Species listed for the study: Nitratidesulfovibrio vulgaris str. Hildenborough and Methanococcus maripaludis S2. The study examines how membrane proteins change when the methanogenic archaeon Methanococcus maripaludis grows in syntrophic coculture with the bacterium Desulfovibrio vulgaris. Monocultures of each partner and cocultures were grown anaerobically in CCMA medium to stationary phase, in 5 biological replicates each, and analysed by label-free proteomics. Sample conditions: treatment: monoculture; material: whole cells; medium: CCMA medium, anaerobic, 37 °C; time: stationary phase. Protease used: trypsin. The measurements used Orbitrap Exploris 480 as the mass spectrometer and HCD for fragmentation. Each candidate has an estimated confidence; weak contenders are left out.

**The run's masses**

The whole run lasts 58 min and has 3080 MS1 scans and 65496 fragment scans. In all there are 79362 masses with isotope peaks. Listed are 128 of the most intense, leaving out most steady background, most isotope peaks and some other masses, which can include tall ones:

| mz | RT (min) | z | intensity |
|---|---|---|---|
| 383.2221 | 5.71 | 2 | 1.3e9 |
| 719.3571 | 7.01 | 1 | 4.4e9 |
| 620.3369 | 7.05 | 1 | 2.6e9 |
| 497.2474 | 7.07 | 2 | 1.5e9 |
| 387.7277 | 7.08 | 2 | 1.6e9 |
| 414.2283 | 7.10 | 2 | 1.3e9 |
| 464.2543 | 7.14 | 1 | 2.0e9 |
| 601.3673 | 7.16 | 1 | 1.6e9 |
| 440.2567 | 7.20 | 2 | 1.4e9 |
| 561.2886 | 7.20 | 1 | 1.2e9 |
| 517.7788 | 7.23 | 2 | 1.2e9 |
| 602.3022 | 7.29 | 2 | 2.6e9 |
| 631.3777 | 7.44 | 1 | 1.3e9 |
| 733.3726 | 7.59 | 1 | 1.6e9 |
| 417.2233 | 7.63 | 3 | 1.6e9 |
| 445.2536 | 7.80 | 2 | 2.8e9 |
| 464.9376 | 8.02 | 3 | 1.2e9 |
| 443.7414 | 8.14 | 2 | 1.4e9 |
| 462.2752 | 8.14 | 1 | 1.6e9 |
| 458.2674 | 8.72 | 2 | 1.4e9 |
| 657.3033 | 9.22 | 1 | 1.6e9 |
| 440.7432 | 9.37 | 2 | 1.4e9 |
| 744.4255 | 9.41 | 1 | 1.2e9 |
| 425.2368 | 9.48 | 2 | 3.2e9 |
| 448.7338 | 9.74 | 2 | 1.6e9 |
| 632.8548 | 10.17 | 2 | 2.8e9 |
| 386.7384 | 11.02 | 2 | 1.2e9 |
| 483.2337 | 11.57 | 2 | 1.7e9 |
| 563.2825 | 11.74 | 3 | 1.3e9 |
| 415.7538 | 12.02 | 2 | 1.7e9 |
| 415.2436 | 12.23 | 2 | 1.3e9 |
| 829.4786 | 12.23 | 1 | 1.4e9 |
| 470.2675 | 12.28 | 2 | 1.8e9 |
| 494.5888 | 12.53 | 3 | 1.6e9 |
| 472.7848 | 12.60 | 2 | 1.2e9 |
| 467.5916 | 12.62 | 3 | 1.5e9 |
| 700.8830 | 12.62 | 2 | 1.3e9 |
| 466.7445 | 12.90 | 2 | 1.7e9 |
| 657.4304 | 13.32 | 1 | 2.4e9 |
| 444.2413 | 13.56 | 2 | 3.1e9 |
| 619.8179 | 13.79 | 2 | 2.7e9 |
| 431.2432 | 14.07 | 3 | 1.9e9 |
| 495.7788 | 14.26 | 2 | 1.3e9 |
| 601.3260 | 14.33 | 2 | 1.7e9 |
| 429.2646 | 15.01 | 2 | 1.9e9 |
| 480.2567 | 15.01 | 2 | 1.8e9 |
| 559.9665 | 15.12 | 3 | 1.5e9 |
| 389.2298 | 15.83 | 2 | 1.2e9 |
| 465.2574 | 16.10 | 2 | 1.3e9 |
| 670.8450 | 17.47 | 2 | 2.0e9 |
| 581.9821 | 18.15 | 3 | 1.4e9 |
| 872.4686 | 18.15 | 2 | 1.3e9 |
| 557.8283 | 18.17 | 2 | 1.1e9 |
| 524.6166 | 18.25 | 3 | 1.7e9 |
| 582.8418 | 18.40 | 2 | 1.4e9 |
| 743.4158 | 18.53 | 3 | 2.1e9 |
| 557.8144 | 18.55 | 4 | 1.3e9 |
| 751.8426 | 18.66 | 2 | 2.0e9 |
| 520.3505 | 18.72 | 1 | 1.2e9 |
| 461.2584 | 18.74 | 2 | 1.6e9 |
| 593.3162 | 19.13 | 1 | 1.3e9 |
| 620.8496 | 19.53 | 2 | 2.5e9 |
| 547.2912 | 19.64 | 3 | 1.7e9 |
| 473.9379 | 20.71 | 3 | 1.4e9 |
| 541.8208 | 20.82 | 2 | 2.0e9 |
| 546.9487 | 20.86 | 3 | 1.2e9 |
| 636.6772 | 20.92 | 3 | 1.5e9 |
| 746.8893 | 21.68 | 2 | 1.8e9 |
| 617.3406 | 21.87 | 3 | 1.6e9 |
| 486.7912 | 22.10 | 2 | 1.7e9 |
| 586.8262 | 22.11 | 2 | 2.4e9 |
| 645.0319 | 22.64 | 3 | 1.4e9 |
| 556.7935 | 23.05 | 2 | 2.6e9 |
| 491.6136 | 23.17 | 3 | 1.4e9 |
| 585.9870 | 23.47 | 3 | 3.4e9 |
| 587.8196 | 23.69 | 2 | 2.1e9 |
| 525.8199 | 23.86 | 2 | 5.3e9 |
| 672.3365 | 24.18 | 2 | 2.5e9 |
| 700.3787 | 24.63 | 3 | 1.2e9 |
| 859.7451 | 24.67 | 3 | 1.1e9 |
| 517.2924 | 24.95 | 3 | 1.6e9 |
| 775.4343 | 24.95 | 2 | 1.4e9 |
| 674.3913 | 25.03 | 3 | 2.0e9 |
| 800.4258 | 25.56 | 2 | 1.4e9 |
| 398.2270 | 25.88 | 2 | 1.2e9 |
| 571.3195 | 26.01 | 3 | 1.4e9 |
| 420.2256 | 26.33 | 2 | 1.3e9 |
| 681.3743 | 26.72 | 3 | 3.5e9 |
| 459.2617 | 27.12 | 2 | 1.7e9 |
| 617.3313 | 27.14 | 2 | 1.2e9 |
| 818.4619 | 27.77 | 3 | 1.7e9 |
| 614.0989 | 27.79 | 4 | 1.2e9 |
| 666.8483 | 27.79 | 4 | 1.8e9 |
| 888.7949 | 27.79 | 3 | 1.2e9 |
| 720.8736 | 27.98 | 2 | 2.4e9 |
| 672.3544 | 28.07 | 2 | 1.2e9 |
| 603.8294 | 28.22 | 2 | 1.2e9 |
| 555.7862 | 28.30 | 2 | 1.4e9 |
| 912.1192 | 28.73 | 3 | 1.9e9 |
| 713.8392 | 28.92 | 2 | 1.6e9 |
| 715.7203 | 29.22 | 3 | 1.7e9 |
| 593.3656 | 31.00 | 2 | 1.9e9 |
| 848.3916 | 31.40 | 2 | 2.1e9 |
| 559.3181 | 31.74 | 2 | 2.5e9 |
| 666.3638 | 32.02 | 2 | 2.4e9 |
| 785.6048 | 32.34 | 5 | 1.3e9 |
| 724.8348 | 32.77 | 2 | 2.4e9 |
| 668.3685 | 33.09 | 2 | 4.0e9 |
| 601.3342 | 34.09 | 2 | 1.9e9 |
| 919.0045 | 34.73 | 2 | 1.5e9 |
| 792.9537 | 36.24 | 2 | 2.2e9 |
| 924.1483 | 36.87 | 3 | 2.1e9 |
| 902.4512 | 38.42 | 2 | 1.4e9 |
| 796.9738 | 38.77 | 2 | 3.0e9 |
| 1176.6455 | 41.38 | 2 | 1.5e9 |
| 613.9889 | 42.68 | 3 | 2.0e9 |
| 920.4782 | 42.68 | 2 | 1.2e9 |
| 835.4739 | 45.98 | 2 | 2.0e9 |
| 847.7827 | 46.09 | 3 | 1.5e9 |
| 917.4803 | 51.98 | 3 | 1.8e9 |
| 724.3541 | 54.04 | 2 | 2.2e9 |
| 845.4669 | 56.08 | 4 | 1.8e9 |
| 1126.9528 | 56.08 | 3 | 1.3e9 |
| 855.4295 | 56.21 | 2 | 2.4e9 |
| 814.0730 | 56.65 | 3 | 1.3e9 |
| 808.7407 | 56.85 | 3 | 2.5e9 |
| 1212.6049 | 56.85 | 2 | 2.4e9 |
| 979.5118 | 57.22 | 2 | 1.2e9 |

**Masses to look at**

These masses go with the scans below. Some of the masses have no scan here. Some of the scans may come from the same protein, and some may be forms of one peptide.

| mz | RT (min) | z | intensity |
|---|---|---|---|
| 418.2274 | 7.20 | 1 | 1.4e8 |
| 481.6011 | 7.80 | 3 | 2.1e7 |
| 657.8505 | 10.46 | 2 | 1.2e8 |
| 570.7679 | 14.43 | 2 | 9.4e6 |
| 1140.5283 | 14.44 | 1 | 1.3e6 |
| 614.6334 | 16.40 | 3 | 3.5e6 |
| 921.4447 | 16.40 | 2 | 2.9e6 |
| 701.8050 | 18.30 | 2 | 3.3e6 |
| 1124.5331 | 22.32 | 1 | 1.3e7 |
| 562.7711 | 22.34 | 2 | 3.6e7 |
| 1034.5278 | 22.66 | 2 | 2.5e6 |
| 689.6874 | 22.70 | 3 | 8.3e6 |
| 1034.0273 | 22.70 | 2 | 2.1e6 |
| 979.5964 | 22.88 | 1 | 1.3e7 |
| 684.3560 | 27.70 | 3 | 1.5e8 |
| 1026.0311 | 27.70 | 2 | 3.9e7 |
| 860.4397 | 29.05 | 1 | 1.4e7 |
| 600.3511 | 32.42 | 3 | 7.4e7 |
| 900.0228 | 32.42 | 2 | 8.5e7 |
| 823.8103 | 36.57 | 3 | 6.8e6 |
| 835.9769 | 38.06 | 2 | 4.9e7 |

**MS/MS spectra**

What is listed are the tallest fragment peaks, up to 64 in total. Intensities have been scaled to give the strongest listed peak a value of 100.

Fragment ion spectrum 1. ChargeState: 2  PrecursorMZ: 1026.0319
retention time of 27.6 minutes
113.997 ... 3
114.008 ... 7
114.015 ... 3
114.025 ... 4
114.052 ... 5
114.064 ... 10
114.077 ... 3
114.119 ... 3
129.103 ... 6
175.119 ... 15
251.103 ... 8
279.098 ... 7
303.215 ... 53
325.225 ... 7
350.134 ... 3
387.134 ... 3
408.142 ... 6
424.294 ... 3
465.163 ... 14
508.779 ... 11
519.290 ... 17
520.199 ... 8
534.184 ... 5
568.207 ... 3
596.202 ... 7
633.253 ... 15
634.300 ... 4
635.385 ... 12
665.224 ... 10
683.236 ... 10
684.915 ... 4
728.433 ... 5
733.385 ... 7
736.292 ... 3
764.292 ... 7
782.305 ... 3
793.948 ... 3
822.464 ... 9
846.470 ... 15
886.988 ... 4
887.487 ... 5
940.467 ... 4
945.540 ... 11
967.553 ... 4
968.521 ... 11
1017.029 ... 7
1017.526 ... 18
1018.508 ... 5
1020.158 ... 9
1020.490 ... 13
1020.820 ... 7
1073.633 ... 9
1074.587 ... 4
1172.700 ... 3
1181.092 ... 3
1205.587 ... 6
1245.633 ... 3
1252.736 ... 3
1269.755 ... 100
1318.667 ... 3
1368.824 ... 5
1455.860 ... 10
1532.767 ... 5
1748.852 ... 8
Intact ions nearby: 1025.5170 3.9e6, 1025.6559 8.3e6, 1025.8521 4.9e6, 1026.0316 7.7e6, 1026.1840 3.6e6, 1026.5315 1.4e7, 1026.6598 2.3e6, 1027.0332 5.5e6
ID: DYEGMSVPVKVIVDTDKR
Probability correct: 0.99
Marked peaks: y1 175.119, a2 251.103, b2 279.098, y2 303.215, internal PVK 325.225, internal YEG 350.134, b3 408.142, internal VPVK 424.294, b4 465.163, y4 519.290, a5 568.207, b5 596.202, y11^2 635.385, b6-H2O 665.224, b6 683.236, y12^2 684.915, y13^2 728.433, y6 733.385, b7-H2O 764.292, b7 782.305, y14^2 793.948, y15^2 822.464, y7 846.470, y16^2 886.988, y16^2 isotope 887.487, y8 945.540, y17^2 968.521, prec-H2O^2 1017.029, prec-NH3^2 1017.526, y9 1073.633, y10 1172.700, b11 1205.587, y11-NH3 1252.736, y11 1269.755, b12 1318.667, y12 1368.824, y13 1455.860, b14 1532.767, b16 1748.852

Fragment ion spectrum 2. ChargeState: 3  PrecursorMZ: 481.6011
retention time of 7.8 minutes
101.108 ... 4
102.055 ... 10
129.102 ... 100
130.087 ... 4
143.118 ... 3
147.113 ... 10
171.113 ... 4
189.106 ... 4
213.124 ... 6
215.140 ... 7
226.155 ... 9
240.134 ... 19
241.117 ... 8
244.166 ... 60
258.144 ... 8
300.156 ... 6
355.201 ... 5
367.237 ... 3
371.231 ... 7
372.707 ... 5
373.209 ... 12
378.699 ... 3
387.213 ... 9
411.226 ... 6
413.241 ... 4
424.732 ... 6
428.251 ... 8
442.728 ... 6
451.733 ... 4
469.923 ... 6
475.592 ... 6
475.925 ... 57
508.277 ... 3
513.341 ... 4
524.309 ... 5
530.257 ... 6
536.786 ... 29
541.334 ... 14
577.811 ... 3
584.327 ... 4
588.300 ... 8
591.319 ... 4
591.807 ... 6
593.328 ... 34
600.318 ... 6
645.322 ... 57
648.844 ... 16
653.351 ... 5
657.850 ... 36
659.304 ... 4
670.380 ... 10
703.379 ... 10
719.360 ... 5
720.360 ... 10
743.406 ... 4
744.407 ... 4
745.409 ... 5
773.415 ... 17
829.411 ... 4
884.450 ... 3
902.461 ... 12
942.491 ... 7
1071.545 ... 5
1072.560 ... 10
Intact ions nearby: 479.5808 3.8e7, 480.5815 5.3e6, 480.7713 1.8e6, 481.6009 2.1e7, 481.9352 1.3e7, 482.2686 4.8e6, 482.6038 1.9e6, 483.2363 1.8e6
ID: KEIGIEKGSQEPK
Probability correct: 0.75
Also possible: KELGIEKGSQEPK, 0.25
Leucine and isoleucine cannot be told apart here.
Marked peaks, taking the likeliest candidate: a1 101.108, imm. E 102.055, y1-H2O 129.102, y1-NH3 130.087, internal IG-CO 143.118, y1 147.113, internal IG 171.113, y2-H2O 226.155, b2-H2O 240.134, b2-NH3 241.117, y2 244.166, b2 258.144, internal EIG 300.156, y3-H2O 355.201, b3 371.231, y3 373.209, y7-NH3^2 378.699, y7^2 387.213, b4-NH3 411.226, internal EIGI 413.241, b4 428.251, y8-H2O^2 442.728, y8^2 451.733, prec-H2O^3 475.592, prec-NH3^3 475.925, y9^2 508.277, a5 513.341, b5-NH3 524.309, y10^2 536.786, b5 541.334, y11-H2O^2 584.327, y5 588.300, b11-H2O^2 591.319, b11-NH3^2 591.807, y11^2 593.328, b11^2 600.318, y6 645.322, b12^2 648.844, b6-NH3 653.351, y12^2 657.850, b6 670.380, y7 773.415, y8-H2O 884.450, y8 902.461, y10 1072.560

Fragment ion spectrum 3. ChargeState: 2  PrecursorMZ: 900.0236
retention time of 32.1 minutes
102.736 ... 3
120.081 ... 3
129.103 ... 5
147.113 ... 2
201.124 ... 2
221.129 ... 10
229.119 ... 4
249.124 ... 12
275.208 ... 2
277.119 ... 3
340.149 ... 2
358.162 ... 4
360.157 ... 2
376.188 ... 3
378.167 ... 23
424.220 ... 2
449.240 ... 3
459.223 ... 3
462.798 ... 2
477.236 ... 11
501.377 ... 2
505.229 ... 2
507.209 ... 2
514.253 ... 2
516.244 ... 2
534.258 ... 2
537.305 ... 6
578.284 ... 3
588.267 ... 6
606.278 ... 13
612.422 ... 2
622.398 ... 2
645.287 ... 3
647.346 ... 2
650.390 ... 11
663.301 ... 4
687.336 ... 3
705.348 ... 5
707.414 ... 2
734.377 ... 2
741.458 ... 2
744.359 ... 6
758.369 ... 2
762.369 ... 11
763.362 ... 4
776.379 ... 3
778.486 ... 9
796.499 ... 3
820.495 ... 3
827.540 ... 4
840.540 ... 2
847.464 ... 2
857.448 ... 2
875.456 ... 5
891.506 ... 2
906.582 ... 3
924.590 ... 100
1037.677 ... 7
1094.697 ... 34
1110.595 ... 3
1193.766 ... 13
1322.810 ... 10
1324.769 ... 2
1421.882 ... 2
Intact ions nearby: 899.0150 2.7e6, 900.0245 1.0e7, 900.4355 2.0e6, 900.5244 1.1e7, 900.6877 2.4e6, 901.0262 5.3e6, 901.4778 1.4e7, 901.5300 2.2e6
ID: TFEVEVGIPPASALIKK
Probability correct: 0.99
Marked peaks: imm. F 120.081, y1-H2O 129.103, y1 147.113, internal EV-CO 201.124, a2 221.129, internal EV 229.119, b2 249.124, y2 275.208, internal FE 277.119, internal EVE-H2O 340.149, internal EVE 358.162, b3-H2O 360.157, internal FEV 376.188, b3 378.167, internal PPASA 424.220, a4 449.240, b4-H2O 459.223, y9^2 462.798, b4 477.236, y4 501.377, internal FEVE 505.229, internal PPASAL 537.305, a5 578.284, b5-H2O 588.267, b5 606.278, b6-H2O 687.336, b6 705.348, a7 734.377, b7-H2O 744.359, b7 762.369, y8 827.540, a8 847.464, b8-H2O 857.448, b8 875.456, prec-NH3^2 891.506, y9-H2O 906.582, y9 924.590, y10 1037.677, y11 1094.697, y12 1193.766, y13 1322.810, y14 1421.882

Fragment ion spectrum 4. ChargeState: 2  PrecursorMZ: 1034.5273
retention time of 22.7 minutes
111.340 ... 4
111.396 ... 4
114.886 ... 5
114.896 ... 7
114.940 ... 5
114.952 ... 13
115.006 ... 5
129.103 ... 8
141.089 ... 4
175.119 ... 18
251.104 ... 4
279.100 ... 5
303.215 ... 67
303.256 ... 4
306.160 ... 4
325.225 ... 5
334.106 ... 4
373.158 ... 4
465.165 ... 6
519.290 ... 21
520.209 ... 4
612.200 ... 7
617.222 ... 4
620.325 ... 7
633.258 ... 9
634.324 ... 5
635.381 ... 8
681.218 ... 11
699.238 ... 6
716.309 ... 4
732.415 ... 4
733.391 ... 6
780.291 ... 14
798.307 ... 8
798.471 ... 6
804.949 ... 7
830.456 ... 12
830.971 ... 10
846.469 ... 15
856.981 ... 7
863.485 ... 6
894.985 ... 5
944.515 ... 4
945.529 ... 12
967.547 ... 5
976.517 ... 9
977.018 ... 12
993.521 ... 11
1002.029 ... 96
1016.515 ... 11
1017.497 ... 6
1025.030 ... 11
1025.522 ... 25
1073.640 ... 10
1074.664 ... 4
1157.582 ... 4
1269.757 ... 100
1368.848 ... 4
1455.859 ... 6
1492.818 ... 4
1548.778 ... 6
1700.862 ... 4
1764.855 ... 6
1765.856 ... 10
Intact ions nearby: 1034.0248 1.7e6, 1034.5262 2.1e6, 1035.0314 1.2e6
ID: DYEGM[+15.9949]SVPVKVIVDTDKR isolated at M+1
Probability correct: 0.99
Marked peaks: y1 175.119, a2 251.104, b2 279.100, y2 303.215, internal PVK 325.225, internal EGM[+15.9949] 334.106, b4 465.165, y4 519.290, b5 612.200, y5 634.324, y11^2 635.381, b6-H2O 681.218, b6 699.238, y6 733.391, b7-H2O 780.291, b7 798.307, y15^2 830.456, y7 846.469, y16^2 894.985, y17-CH4SO^2 944.515, y8 945.529, y17^2 976.517, y17^2 isotope 977.018, prec-CH4SO^2 1002.029, prec-H2O^2 1025.030, prec-NH3^2 1025.522, y9 1073.640, y11 1269.757, y12 1368.848, y13 1455.859, b14 1548.778, b16 1764.855, b16 isotope 1765.856

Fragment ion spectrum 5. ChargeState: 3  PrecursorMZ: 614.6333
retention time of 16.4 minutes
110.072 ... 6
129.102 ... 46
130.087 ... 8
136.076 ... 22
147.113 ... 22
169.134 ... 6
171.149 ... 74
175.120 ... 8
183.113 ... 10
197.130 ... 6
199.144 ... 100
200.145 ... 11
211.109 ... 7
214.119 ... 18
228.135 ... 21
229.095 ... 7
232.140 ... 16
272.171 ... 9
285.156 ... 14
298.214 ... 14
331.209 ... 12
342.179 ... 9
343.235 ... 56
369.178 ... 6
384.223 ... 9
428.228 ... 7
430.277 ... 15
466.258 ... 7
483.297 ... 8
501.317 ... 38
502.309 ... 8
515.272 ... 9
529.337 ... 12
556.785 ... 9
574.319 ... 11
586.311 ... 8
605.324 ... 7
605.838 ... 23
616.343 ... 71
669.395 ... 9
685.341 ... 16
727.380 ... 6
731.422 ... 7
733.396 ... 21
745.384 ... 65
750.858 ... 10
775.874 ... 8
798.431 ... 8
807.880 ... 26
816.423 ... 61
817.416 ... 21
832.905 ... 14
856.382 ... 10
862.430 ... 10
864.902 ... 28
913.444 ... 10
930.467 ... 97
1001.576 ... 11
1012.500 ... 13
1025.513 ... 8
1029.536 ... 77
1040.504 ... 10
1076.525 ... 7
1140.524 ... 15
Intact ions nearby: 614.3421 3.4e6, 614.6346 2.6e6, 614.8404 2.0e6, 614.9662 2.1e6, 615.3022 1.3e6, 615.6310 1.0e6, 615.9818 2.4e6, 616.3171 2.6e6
ID: INNMTKDYEGM[+15.9949]SVPVK
Probability correct: 0.99
Marked peaks: y1-H2O 129.102, y1-NH3 130.087, imm. Y 136.076, y1 147.113, b2-NH3 211.109, b2 228.135, b3 342.179, y3 343.235, y5 529.337, y7-CH4SO 669.395, y12^2 685.341, y7 733.396, y13^2 750.858, y14^2 807.880, y15-CH4SO^2 832.905, y15-NH3^2 856.382, y8 862.430, y15^2 864.902, y9 1025.513, y10-CH4SO 1076.525, y10 1140.524

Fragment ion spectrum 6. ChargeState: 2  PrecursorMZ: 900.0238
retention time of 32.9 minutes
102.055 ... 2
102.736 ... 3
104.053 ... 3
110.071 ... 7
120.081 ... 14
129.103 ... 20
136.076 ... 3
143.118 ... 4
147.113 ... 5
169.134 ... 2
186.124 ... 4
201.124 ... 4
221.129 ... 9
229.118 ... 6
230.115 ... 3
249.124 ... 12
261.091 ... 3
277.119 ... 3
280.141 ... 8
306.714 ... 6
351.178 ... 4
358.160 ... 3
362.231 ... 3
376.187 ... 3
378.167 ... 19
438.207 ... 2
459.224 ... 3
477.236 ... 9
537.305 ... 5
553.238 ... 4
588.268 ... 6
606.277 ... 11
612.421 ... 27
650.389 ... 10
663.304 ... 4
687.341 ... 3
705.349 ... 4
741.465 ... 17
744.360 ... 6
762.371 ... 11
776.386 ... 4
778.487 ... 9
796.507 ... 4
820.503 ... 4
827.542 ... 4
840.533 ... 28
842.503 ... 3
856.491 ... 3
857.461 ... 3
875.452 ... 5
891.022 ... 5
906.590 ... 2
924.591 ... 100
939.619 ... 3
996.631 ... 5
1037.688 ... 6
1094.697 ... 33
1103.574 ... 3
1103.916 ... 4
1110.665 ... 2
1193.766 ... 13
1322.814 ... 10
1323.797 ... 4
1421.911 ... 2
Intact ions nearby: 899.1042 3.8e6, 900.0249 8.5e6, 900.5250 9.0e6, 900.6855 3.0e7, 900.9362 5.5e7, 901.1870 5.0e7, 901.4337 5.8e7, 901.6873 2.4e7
The same precursor as scan 3. Shared peaks include that scan's b7, b8, y1, y8, y9, y11, y12 and y13.
ID: TFEVEVGIPPASALIKK
Probability correct: 0.99
Marked peaks: imm. E 102.055, imm. F 120.081, y1-H2O 129.103, y1 147.113, internal EV-CO 201.124, a2 221.129, internal EV 229.118, internal ASA 230.115, b2 249.124, internal FE 277.119, internal EVE 358.160, internal FEV 376.187, b3 378.167, b4-H2O 459.224, b4 477.236, internal PPASAL 537.305, b5-H2O 588.268, b5 606.277, b6-H2O 687.341, b6 705.349, b7-H2O 744.360, b7 762.371, y8 827.542, b8 875.452, prec-H2O^2 891.022, y9 924.591, y11 1094.697, y12 1193.766, y13 1322.814

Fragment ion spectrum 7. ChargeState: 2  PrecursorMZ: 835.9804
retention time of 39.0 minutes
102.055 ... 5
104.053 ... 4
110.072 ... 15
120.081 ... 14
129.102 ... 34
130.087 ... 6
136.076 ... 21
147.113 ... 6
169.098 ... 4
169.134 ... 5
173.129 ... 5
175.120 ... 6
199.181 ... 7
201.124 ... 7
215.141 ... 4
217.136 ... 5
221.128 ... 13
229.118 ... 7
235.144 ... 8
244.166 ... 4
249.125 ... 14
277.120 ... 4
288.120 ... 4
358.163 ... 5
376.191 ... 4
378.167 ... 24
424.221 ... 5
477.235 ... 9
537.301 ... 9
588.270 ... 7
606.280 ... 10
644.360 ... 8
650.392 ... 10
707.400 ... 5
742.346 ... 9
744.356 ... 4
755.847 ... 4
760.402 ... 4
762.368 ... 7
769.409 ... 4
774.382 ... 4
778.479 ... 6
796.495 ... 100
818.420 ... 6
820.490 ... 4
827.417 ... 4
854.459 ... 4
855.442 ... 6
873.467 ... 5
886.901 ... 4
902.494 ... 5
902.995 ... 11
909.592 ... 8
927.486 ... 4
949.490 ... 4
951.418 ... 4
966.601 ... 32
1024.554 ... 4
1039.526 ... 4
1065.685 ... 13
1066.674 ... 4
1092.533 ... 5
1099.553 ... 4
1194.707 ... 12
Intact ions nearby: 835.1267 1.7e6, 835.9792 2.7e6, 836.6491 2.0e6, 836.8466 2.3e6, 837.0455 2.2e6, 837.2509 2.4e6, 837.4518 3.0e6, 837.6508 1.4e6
Compared with scan 3, the neutral mass is about 128.09 Da lighter. Recurring here: scan 3's b2, b3, b4, b5, b7 and y1. Shifted by that mass: that scan's y9 to 796.495 (y8 here), y11 to 966.601 (y10 here), y13 to 1194.707 (y12 here).
ID: TFEVEVGIPPASALIK
Probability correct: 0.90
Marked peaks: imm. E 102.055, imm. F 120.081, y1-H2O 129.102, y1-NH3 130.087, y1 147.113, internal PA 169.098, internal EV-CO 201.124, a2 221.128, internal EV 229.118, b2 249.125, internal FE 277.120, internal EVE 358.163, b3 378.167, internal PPASA 424.221, b4 477.235, internal PPASAL 537.301, b5-H2O 588.270, b5 606.280, b7-H2O 744.356, b7 762.368, y8-H2O 778.479, y8 796.495, y10 966.601, y12 1194.707

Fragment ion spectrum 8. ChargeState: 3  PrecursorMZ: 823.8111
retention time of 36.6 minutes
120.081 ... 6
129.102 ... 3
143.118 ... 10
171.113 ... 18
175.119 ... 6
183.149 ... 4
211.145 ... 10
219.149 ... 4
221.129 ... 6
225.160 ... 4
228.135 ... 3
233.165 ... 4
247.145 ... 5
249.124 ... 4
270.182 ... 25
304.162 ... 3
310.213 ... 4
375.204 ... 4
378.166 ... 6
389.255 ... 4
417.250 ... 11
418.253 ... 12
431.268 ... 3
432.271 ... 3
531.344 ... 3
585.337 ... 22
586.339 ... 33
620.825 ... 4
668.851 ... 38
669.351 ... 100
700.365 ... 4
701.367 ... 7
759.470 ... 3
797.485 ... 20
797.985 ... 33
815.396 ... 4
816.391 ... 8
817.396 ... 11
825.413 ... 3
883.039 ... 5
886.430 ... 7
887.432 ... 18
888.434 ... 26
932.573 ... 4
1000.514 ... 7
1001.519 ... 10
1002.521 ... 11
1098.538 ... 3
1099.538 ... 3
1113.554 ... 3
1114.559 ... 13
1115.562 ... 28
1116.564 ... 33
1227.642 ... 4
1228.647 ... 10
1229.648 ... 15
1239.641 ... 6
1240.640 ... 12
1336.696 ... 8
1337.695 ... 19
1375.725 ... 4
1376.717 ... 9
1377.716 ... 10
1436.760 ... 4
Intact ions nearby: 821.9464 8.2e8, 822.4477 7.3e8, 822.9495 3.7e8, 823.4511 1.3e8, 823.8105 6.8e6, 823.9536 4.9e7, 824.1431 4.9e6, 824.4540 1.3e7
ID: TFEVEVGIPPASALIKKEIGIEK isolated at M+1
Probability correct: 0.35
Marked peaks: imm. F 120.081, y1-H2O 129.102, a2 221.129, b2 249.124, b3 378.166, y15^2 797.485, y15^2 isotope 797.985, b12 1227.642, b12 isotope 1228.647, b12 2nd isotope 1229.648

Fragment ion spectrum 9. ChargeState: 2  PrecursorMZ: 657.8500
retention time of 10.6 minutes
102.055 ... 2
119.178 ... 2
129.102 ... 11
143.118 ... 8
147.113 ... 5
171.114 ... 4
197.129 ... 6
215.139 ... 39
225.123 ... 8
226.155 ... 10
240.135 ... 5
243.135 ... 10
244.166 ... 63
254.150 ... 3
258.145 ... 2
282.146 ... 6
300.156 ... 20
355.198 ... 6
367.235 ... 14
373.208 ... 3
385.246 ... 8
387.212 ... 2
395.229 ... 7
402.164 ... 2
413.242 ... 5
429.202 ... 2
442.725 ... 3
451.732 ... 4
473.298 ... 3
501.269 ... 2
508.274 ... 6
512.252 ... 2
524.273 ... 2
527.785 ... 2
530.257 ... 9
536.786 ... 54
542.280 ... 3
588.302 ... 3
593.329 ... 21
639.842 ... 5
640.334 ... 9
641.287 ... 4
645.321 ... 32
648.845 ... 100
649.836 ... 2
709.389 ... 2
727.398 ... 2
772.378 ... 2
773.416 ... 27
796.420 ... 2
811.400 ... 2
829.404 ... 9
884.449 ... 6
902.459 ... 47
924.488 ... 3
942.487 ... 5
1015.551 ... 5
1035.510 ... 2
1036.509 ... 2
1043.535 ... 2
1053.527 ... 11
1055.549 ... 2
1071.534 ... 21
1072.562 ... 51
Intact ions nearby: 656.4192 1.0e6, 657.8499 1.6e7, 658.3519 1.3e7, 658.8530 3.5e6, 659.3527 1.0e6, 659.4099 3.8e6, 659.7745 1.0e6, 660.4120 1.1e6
ID: EIGIEKGSQEPK
Probability correct: 0.75
Also possible: ELGIEKGSQEPK, 0.25
Leucine and isoleucine cannot be told apart here.
Marked peaks, taking the likeliest candidate: a1 102.055, y1-H2O 129.102, internal IG-CO 143.118, y1 147.113, internal IG 171.114, a2 215.139, b2-H2O 225.123, y2-H2O 226.155, internal EK-H2O 240.135, b2 243.135, y2 244.166, internal EK 258.145, b3-H2O 282.146, b3 300.156, y3-H2O 355.198, y3 373.208, a4 385.246, y7^2 387.212, b4-H2O 395.229, internal GSQE 402.164, b4 413.242, y8-H2O^2 442.725, y8^2 451.732, y4 501.269, y9^2 508.274, b5-H2O 524.273, y10-H2O^2 527.785, y10^2 536.786, b5 542.280, y5 588.302, y11^2 593.329, y6 645.321, prec-H2O^2 648.845, b7-H2O 709.389, b7 727.398, y7 773.416, b8-H2O 796.420, y8-H2O 884.449, y8 902.459, b9-H2O 924.488, b9 942.487, y9 1015.551, a10 1043.535, b10-H2O 1053.527, y10-NH3 1055.549, b10 1071.534, y10 1072.562

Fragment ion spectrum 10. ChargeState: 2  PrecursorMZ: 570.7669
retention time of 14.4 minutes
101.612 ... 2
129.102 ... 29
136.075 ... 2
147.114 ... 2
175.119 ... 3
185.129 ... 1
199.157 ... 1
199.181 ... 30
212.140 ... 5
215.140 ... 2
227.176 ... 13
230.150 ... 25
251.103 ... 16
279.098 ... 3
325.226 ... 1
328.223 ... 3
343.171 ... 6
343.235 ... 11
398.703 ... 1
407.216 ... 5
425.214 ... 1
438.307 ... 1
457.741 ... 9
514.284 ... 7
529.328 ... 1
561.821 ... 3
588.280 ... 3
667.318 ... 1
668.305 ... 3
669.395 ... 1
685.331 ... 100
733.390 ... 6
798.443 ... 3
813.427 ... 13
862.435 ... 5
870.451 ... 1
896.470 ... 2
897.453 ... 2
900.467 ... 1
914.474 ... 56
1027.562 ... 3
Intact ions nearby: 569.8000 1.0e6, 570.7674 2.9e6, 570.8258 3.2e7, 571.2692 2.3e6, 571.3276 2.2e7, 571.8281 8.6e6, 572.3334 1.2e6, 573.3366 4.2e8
Compared with scan 5, the neutral mass is about 701.36 Da lighter. Shared peaks include that scan's y1, y3, y5, y7 and y8.
ID: DYEGM[+15.9949]SVPVK
Probability correct: 0.90
Marked peaks: y1-H2O 129.102, imm. Y 136.075, y1 147.114, a2 251.103, b2 279.098, y3-H2O 325.226, y3 343.235, y5 529.328, y7-CH4SO 669.395, y7 733.390, y8 862.435
Probably co-isolated: LITKPYSYR, charge 2, m/z 570.83; its peaks: y1 175.119, b2 227.176, b3 328.223, y3 425.214, y4 588.280, y5 685.331, y6 813.427, y7 914.474, y8 1027.562

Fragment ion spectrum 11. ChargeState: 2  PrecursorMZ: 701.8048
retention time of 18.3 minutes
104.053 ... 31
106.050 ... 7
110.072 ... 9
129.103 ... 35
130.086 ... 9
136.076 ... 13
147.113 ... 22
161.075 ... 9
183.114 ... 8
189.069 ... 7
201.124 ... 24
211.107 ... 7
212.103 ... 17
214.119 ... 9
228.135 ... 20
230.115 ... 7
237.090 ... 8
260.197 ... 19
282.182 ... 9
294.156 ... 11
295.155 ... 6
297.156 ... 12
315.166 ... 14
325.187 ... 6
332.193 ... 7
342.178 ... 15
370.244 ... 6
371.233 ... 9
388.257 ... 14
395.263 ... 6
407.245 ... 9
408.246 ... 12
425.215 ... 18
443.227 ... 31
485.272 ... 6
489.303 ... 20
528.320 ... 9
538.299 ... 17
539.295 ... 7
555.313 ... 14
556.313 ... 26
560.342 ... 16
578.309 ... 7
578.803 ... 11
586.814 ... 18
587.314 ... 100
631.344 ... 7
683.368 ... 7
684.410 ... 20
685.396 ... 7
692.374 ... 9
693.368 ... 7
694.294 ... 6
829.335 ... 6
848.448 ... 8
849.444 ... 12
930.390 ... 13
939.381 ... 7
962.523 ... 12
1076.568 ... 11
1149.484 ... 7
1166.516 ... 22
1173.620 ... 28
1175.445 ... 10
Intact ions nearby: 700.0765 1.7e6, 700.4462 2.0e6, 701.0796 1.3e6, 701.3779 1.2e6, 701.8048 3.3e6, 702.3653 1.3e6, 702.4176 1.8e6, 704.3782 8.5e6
ID: INNMTKDYEGMS
Probability correct: 0.85
Marked peaks: imm. M 104.053, y1 106.050, imm. Y 136.076, b2-NH3 211.107, b2 228.135, y2 237.090, b3 342.178, y7 829.335, y8 930.390, b10-NH3 1149.484, b10 1166.516

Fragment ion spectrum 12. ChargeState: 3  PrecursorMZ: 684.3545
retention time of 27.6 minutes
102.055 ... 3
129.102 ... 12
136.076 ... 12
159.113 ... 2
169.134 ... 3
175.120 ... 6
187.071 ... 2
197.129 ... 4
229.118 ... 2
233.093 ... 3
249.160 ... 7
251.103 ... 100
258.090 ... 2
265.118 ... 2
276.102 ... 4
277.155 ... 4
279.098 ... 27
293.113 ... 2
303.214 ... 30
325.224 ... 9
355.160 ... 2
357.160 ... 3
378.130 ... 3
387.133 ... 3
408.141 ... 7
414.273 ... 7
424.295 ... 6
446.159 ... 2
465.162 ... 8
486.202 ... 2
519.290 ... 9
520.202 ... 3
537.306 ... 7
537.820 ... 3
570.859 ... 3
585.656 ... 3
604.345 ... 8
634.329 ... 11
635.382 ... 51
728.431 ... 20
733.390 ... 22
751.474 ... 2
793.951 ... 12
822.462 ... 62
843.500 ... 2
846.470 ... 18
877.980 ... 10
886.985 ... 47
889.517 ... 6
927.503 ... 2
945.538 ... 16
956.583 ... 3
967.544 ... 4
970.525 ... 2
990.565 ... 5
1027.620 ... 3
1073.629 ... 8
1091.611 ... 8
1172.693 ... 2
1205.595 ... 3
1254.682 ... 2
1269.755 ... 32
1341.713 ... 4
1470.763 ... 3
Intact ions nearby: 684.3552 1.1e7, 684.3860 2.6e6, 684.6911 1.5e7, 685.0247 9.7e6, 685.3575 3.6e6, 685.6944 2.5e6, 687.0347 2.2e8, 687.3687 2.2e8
The same neutral mass as scan 1, at another charge and at about the same time. Recurring here: that scan's y9, y10, y11, y11^2, y13^2, y14^2, y15^2 and y16^2.
ID: DYEGMSVPVKVIVDTDKR
Probability correct: 0.99
Marked peaks: imm. E 102.055, imm. Y 136.076, internal VP-CO 169.134, y1 175.120, internal EG 187.071, internal VP 197.129, a2 251.103, internal GMS-H2O 258.090, internal YE-CO 265.118, internal GMS 276.102, b2 279.098, internal YE 293.113, y2 303.214, internal PVK 325.224, b3 408.141, internal VPVK 424.295, b4 465.162, y4 519.290, y11^2 635.382, y13^2 728.431, y6 733.390, y14^2 793.951, y15^2 822.462, y7 846.470, y16-H2O^2 877.980, y16^2 886.985, y8 945.538, y9 1073.629, y10 1172.693, b11 1205.595, y11 1269.755

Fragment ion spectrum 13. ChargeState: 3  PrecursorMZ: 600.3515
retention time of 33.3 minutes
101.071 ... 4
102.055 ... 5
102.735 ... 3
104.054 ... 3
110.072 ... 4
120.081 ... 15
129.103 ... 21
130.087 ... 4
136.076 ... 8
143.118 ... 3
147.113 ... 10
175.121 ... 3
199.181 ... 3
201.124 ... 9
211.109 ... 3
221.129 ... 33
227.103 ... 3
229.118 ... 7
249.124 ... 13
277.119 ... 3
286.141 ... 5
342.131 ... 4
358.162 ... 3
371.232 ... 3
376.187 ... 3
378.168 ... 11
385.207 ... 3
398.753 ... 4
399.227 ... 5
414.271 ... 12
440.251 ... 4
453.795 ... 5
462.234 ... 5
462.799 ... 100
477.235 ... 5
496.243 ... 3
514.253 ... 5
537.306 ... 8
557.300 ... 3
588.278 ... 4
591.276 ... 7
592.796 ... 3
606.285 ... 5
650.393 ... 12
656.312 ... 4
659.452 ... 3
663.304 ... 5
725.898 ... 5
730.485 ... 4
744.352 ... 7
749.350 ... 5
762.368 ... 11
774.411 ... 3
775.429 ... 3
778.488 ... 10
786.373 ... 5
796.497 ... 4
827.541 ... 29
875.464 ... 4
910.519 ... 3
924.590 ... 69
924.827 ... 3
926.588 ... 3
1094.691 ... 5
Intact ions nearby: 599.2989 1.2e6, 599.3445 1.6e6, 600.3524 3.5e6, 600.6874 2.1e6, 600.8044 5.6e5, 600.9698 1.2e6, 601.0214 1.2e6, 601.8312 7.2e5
Same neutral mass as scan 3, at another charge. Recurring here: that scan's b5, b7, b8, y1, y8, y9, y9^2 and y11.
ID: TFEVEVGIPPASALIKK
Probability correct: 0.99
Marked peaks: imm. E 102.055, imm. F 120.081, y1-H2O 129.103, y1-NH3 130.087, y1 147.113, internal EV-CO 201.124, internal EV-H2O 211.109, a2 221.129, internal EV 229.118, b2 249.124, internal FE 277.119, internal EVG 286.141, internal EVE 358.162, internal FEV 376.187, b3 378.168, internal VEVG 385.207, internal EVGI 399.227, y8^2 414.271, internal PASAL 440.251, y9-H2O^2 453.795, y9^2 462.799, b4 477.235, internal PPASAL 537.306, b5-H2O 588.278, b5 606.285, y6 659.452, y7 730.485, b7-H2O 744.352, b7 762.368, y8 827.541, b8 875.464, y9 924.590, y11 1094.691

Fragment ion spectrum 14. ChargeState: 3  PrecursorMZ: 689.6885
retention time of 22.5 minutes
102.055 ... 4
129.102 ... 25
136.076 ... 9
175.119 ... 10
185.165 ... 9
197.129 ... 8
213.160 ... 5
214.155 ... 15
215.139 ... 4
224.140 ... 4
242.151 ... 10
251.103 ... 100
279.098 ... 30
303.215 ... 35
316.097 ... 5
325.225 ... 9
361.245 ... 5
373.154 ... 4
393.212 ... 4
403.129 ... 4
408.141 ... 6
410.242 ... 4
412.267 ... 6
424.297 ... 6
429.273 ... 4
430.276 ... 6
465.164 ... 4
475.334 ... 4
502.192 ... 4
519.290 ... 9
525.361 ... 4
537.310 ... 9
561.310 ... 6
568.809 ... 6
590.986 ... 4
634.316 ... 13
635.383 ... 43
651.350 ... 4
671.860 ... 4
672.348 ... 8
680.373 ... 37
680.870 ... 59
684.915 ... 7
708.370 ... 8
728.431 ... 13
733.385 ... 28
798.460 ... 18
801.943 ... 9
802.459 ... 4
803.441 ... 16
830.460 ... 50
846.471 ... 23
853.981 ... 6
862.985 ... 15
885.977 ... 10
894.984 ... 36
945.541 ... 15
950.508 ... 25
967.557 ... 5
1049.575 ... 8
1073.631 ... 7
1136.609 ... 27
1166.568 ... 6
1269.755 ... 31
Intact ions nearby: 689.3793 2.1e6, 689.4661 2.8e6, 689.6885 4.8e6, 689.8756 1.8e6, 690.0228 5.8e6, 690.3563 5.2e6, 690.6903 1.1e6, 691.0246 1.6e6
Against scan 1, this peptide measures about 15.99 Da heavier. Recurring here: that scan's y6, y7, y8, y9, y11, y11^2, y12^2 and y13^2. Moved by the same mass, divided by the ion's charge: that scan's y14^2 to 801.943, y15^2 to 830.460, y16^2 to 894.984.
ID: DYEGM[+15.9949]SVPVKVIVDTDKR
Probability correct: 0.99
Marked peaks: imm. E 102.055, imm. Y 136.076, y1 175.119, internal VI-CO 185.165, internal VP 197.129, internal VI 213.160, a2 251.103, b2 279.098, y2 303.215, internal PVK 325.225, b3 408.141, b4 465.164, y4 519.290, y5 634.316, y11^2 635.383, y17^3 651.350, y12^2 684.915, b13-H2O^2 708.370, y13^2 728.431, y6 733.385, y15-CH4SO^2 798.460, y14^2 801.943, y15^2 830.460, y7 846.471, y16-CH4SO^2 862.985, y16-H2O^2 885.977, y16^2 894.984, y8 945.541, y9 1073.631, y11 1269.755
Probably co-isolated: QLSVFLENKSGR, charge 2, m/z 689.38; its peaks: b2 242.151, y5 561.310, y7 803.441, y8 950.508, y9 1049.575, y10 1136.609

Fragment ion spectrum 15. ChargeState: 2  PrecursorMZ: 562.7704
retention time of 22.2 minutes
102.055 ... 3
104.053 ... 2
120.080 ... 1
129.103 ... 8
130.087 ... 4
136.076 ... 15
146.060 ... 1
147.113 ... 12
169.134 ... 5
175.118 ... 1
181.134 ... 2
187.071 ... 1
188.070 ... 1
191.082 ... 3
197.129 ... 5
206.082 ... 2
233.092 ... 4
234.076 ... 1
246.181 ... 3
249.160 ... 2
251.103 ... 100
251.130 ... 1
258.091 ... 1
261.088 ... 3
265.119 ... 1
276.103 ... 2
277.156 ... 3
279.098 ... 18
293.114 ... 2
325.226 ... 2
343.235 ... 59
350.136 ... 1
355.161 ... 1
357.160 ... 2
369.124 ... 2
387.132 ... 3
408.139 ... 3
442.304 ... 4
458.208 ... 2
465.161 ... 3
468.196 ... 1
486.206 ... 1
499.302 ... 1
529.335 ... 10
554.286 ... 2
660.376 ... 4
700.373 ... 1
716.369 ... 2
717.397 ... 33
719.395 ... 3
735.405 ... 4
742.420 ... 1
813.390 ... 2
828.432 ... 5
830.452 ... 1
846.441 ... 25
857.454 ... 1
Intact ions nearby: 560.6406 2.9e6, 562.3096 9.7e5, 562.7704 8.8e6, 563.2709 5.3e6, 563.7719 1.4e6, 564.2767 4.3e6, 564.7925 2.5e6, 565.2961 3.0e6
Against scan 10, the neutral mass is about 15.99 Da lighter. Recurring here: that scan's b2, y1, y3 and y5. Shifted by that mass: scan 10's y7 to 717.397, y8 to 846.441.
ID: DYEGMSVPVK
Probability correct: 0.99
Marked peaks: imm. E 102.055, imm. M 104.053, y1-H2O 129.103, y1-NH3 130.087, imm. Y 136.076, y1 147.113, internal VP-CO 169.134, internal EG 187.071, internal VP 197.129, y2 246.181, a2 251.103, internal GMS-H2O 258.091, b2-H2O 261.088, internal YE-CO 265.119, internal GMS 276.103, b2 279.098, internal YE 293.114, y3-H2O 325.226, y3 343.235, internal YEG 350.136, b3 408.139, y4 442.304, b4 465.161, y5 529.335, y6 660.376, y7-NH3 700.373, y7 717.397, y8-H2O 828.432, y8 846.441

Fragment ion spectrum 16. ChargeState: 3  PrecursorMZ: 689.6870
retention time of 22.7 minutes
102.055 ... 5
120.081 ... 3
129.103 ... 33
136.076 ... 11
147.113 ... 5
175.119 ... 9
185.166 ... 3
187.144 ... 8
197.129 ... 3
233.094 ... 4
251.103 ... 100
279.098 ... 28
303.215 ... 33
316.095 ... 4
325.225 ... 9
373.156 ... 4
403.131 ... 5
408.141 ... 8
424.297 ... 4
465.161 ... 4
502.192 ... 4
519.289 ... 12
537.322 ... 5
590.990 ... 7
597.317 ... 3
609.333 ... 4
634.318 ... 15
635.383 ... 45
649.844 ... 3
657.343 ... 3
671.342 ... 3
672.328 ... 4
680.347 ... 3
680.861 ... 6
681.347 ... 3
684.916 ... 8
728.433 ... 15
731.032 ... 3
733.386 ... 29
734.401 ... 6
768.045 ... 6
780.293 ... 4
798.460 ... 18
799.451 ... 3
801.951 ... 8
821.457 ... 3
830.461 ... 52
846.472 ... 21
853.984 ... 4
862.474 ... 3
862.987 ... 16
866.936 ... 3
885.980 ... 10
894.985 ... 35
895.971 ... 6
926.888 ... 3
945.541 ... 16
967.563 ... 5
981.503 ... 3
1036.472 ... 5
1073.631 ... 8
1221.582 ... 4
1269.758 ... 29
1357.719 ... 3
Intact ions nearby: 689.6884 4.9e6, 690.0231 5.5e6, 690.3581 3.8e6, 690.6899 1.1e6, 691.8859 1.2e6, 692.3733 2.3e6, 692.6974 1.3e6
The same precursor as scan 14 and at about the same time. Recurring here: that scan's y9, y11, y11^2, y12^2, y13^2, y14^2, y15^2 and y16^2.
ID: DYEGM[+15.9949]SVPVKVIVDTDKR
Probability correct: 0.99
Marked peaks: imm. E 102.055, imm. Y 136.076, y1 175.119, internal VP 197.129, a2 251.103, b2 279.098, y2 303.215, internal PVK 325.225, b3 408.141, b4 465.161, y4 519.289, y9^2 537.322, y5 634.318, y11^2 635.383, y12^2 684.916, y13^2 728.433, y6 733.386, b7-H2O 780.293, y15-CH4SO^2 798.460, y14^2 801.951, y15-H2O^2 821.457, y15^2 830.461, y7 846.472, y16-CH4SO^2 862.987, y16-H2O^2 885.980, y16^2 894.985, y8 945.541, y9 1073.631, b11 1221.582, y11 1269.758

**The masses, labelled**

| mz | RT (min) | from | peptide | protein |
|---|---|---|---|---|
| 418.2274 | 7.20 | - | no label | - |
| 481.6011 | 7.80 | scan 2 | KEIGIEKGSQEPK (I or L uncertain) | rpl11 |
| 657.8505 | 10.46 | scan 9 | EIGIEKGSQEPK (I or L uncertain) | rpl11 |
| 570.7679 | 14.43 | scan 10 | DYEGM[+15.9949]SVPVK | rpl11 |
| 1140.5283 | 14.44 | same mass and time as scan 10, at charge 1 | DYEGM[+15.9949]SVPVK | rpl11 |
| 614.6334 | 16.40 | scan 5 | INNMTKDYEGM[+15.9949]SVPVK | rpl11 |
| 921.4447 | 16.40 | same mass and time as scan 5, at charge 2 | INNMTKDYEGM[+15.9949]SVPVK | rpl11 |
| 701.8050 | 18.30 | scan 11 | INNMTKDYEGMS | rpl11 |
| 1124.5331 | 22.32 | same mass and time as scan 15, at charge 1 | DYEGMSVPVK | rpl11 |
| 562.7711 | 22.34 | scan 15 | DYEGMSVPVK | rpl11 |
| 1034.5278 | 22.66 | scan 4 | DYEGM[+15.9949]SVPVKVIVDTDKR isolated at M+1 | rpl11 |
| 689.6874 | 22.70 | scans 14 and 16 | DYEGM[+15.9949]SVPVKVIVDTDKR | rpl11 |
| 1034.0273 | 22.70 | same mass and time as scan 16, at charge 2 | DYEGM[+15.9949]SVPVKVIVDTDKR | rpl11 |
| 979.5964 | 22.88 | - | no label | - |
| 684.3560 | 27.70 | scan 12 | DYEGMSVPVKVIVDTDKR | rpl11 |
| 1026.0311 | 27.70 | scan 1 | DYEGMSVPVKVIVDTDKR | rpl11 |
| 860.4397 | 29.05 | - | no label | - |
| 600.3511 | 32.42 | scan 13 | TFEVEVGIPPASALIKK | rpl11 |
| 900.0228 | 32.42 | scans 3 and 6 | TFEVEVGIPPASALIKK | rpl11 |
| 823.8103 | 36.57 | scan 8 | TFEVEVGIPPASALIKKEIGIEK isolated at M+1 (only a guess) | rpl11, if the peptide is right |
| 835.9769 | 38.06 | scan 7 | TFEVEVGIPPASALIK | rpl11 |

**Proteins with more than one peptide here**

- Scans 1, 2, 3, 4, 5, 6, 7, 9, 10, 11, 12, 13, 14, 15 and 16: 8 peptides of Large ribosomal subunit protein uL11 (rpl11, P62445). These scans cover residues 39-91 of its 159 residues. Scan 8 may belong here too.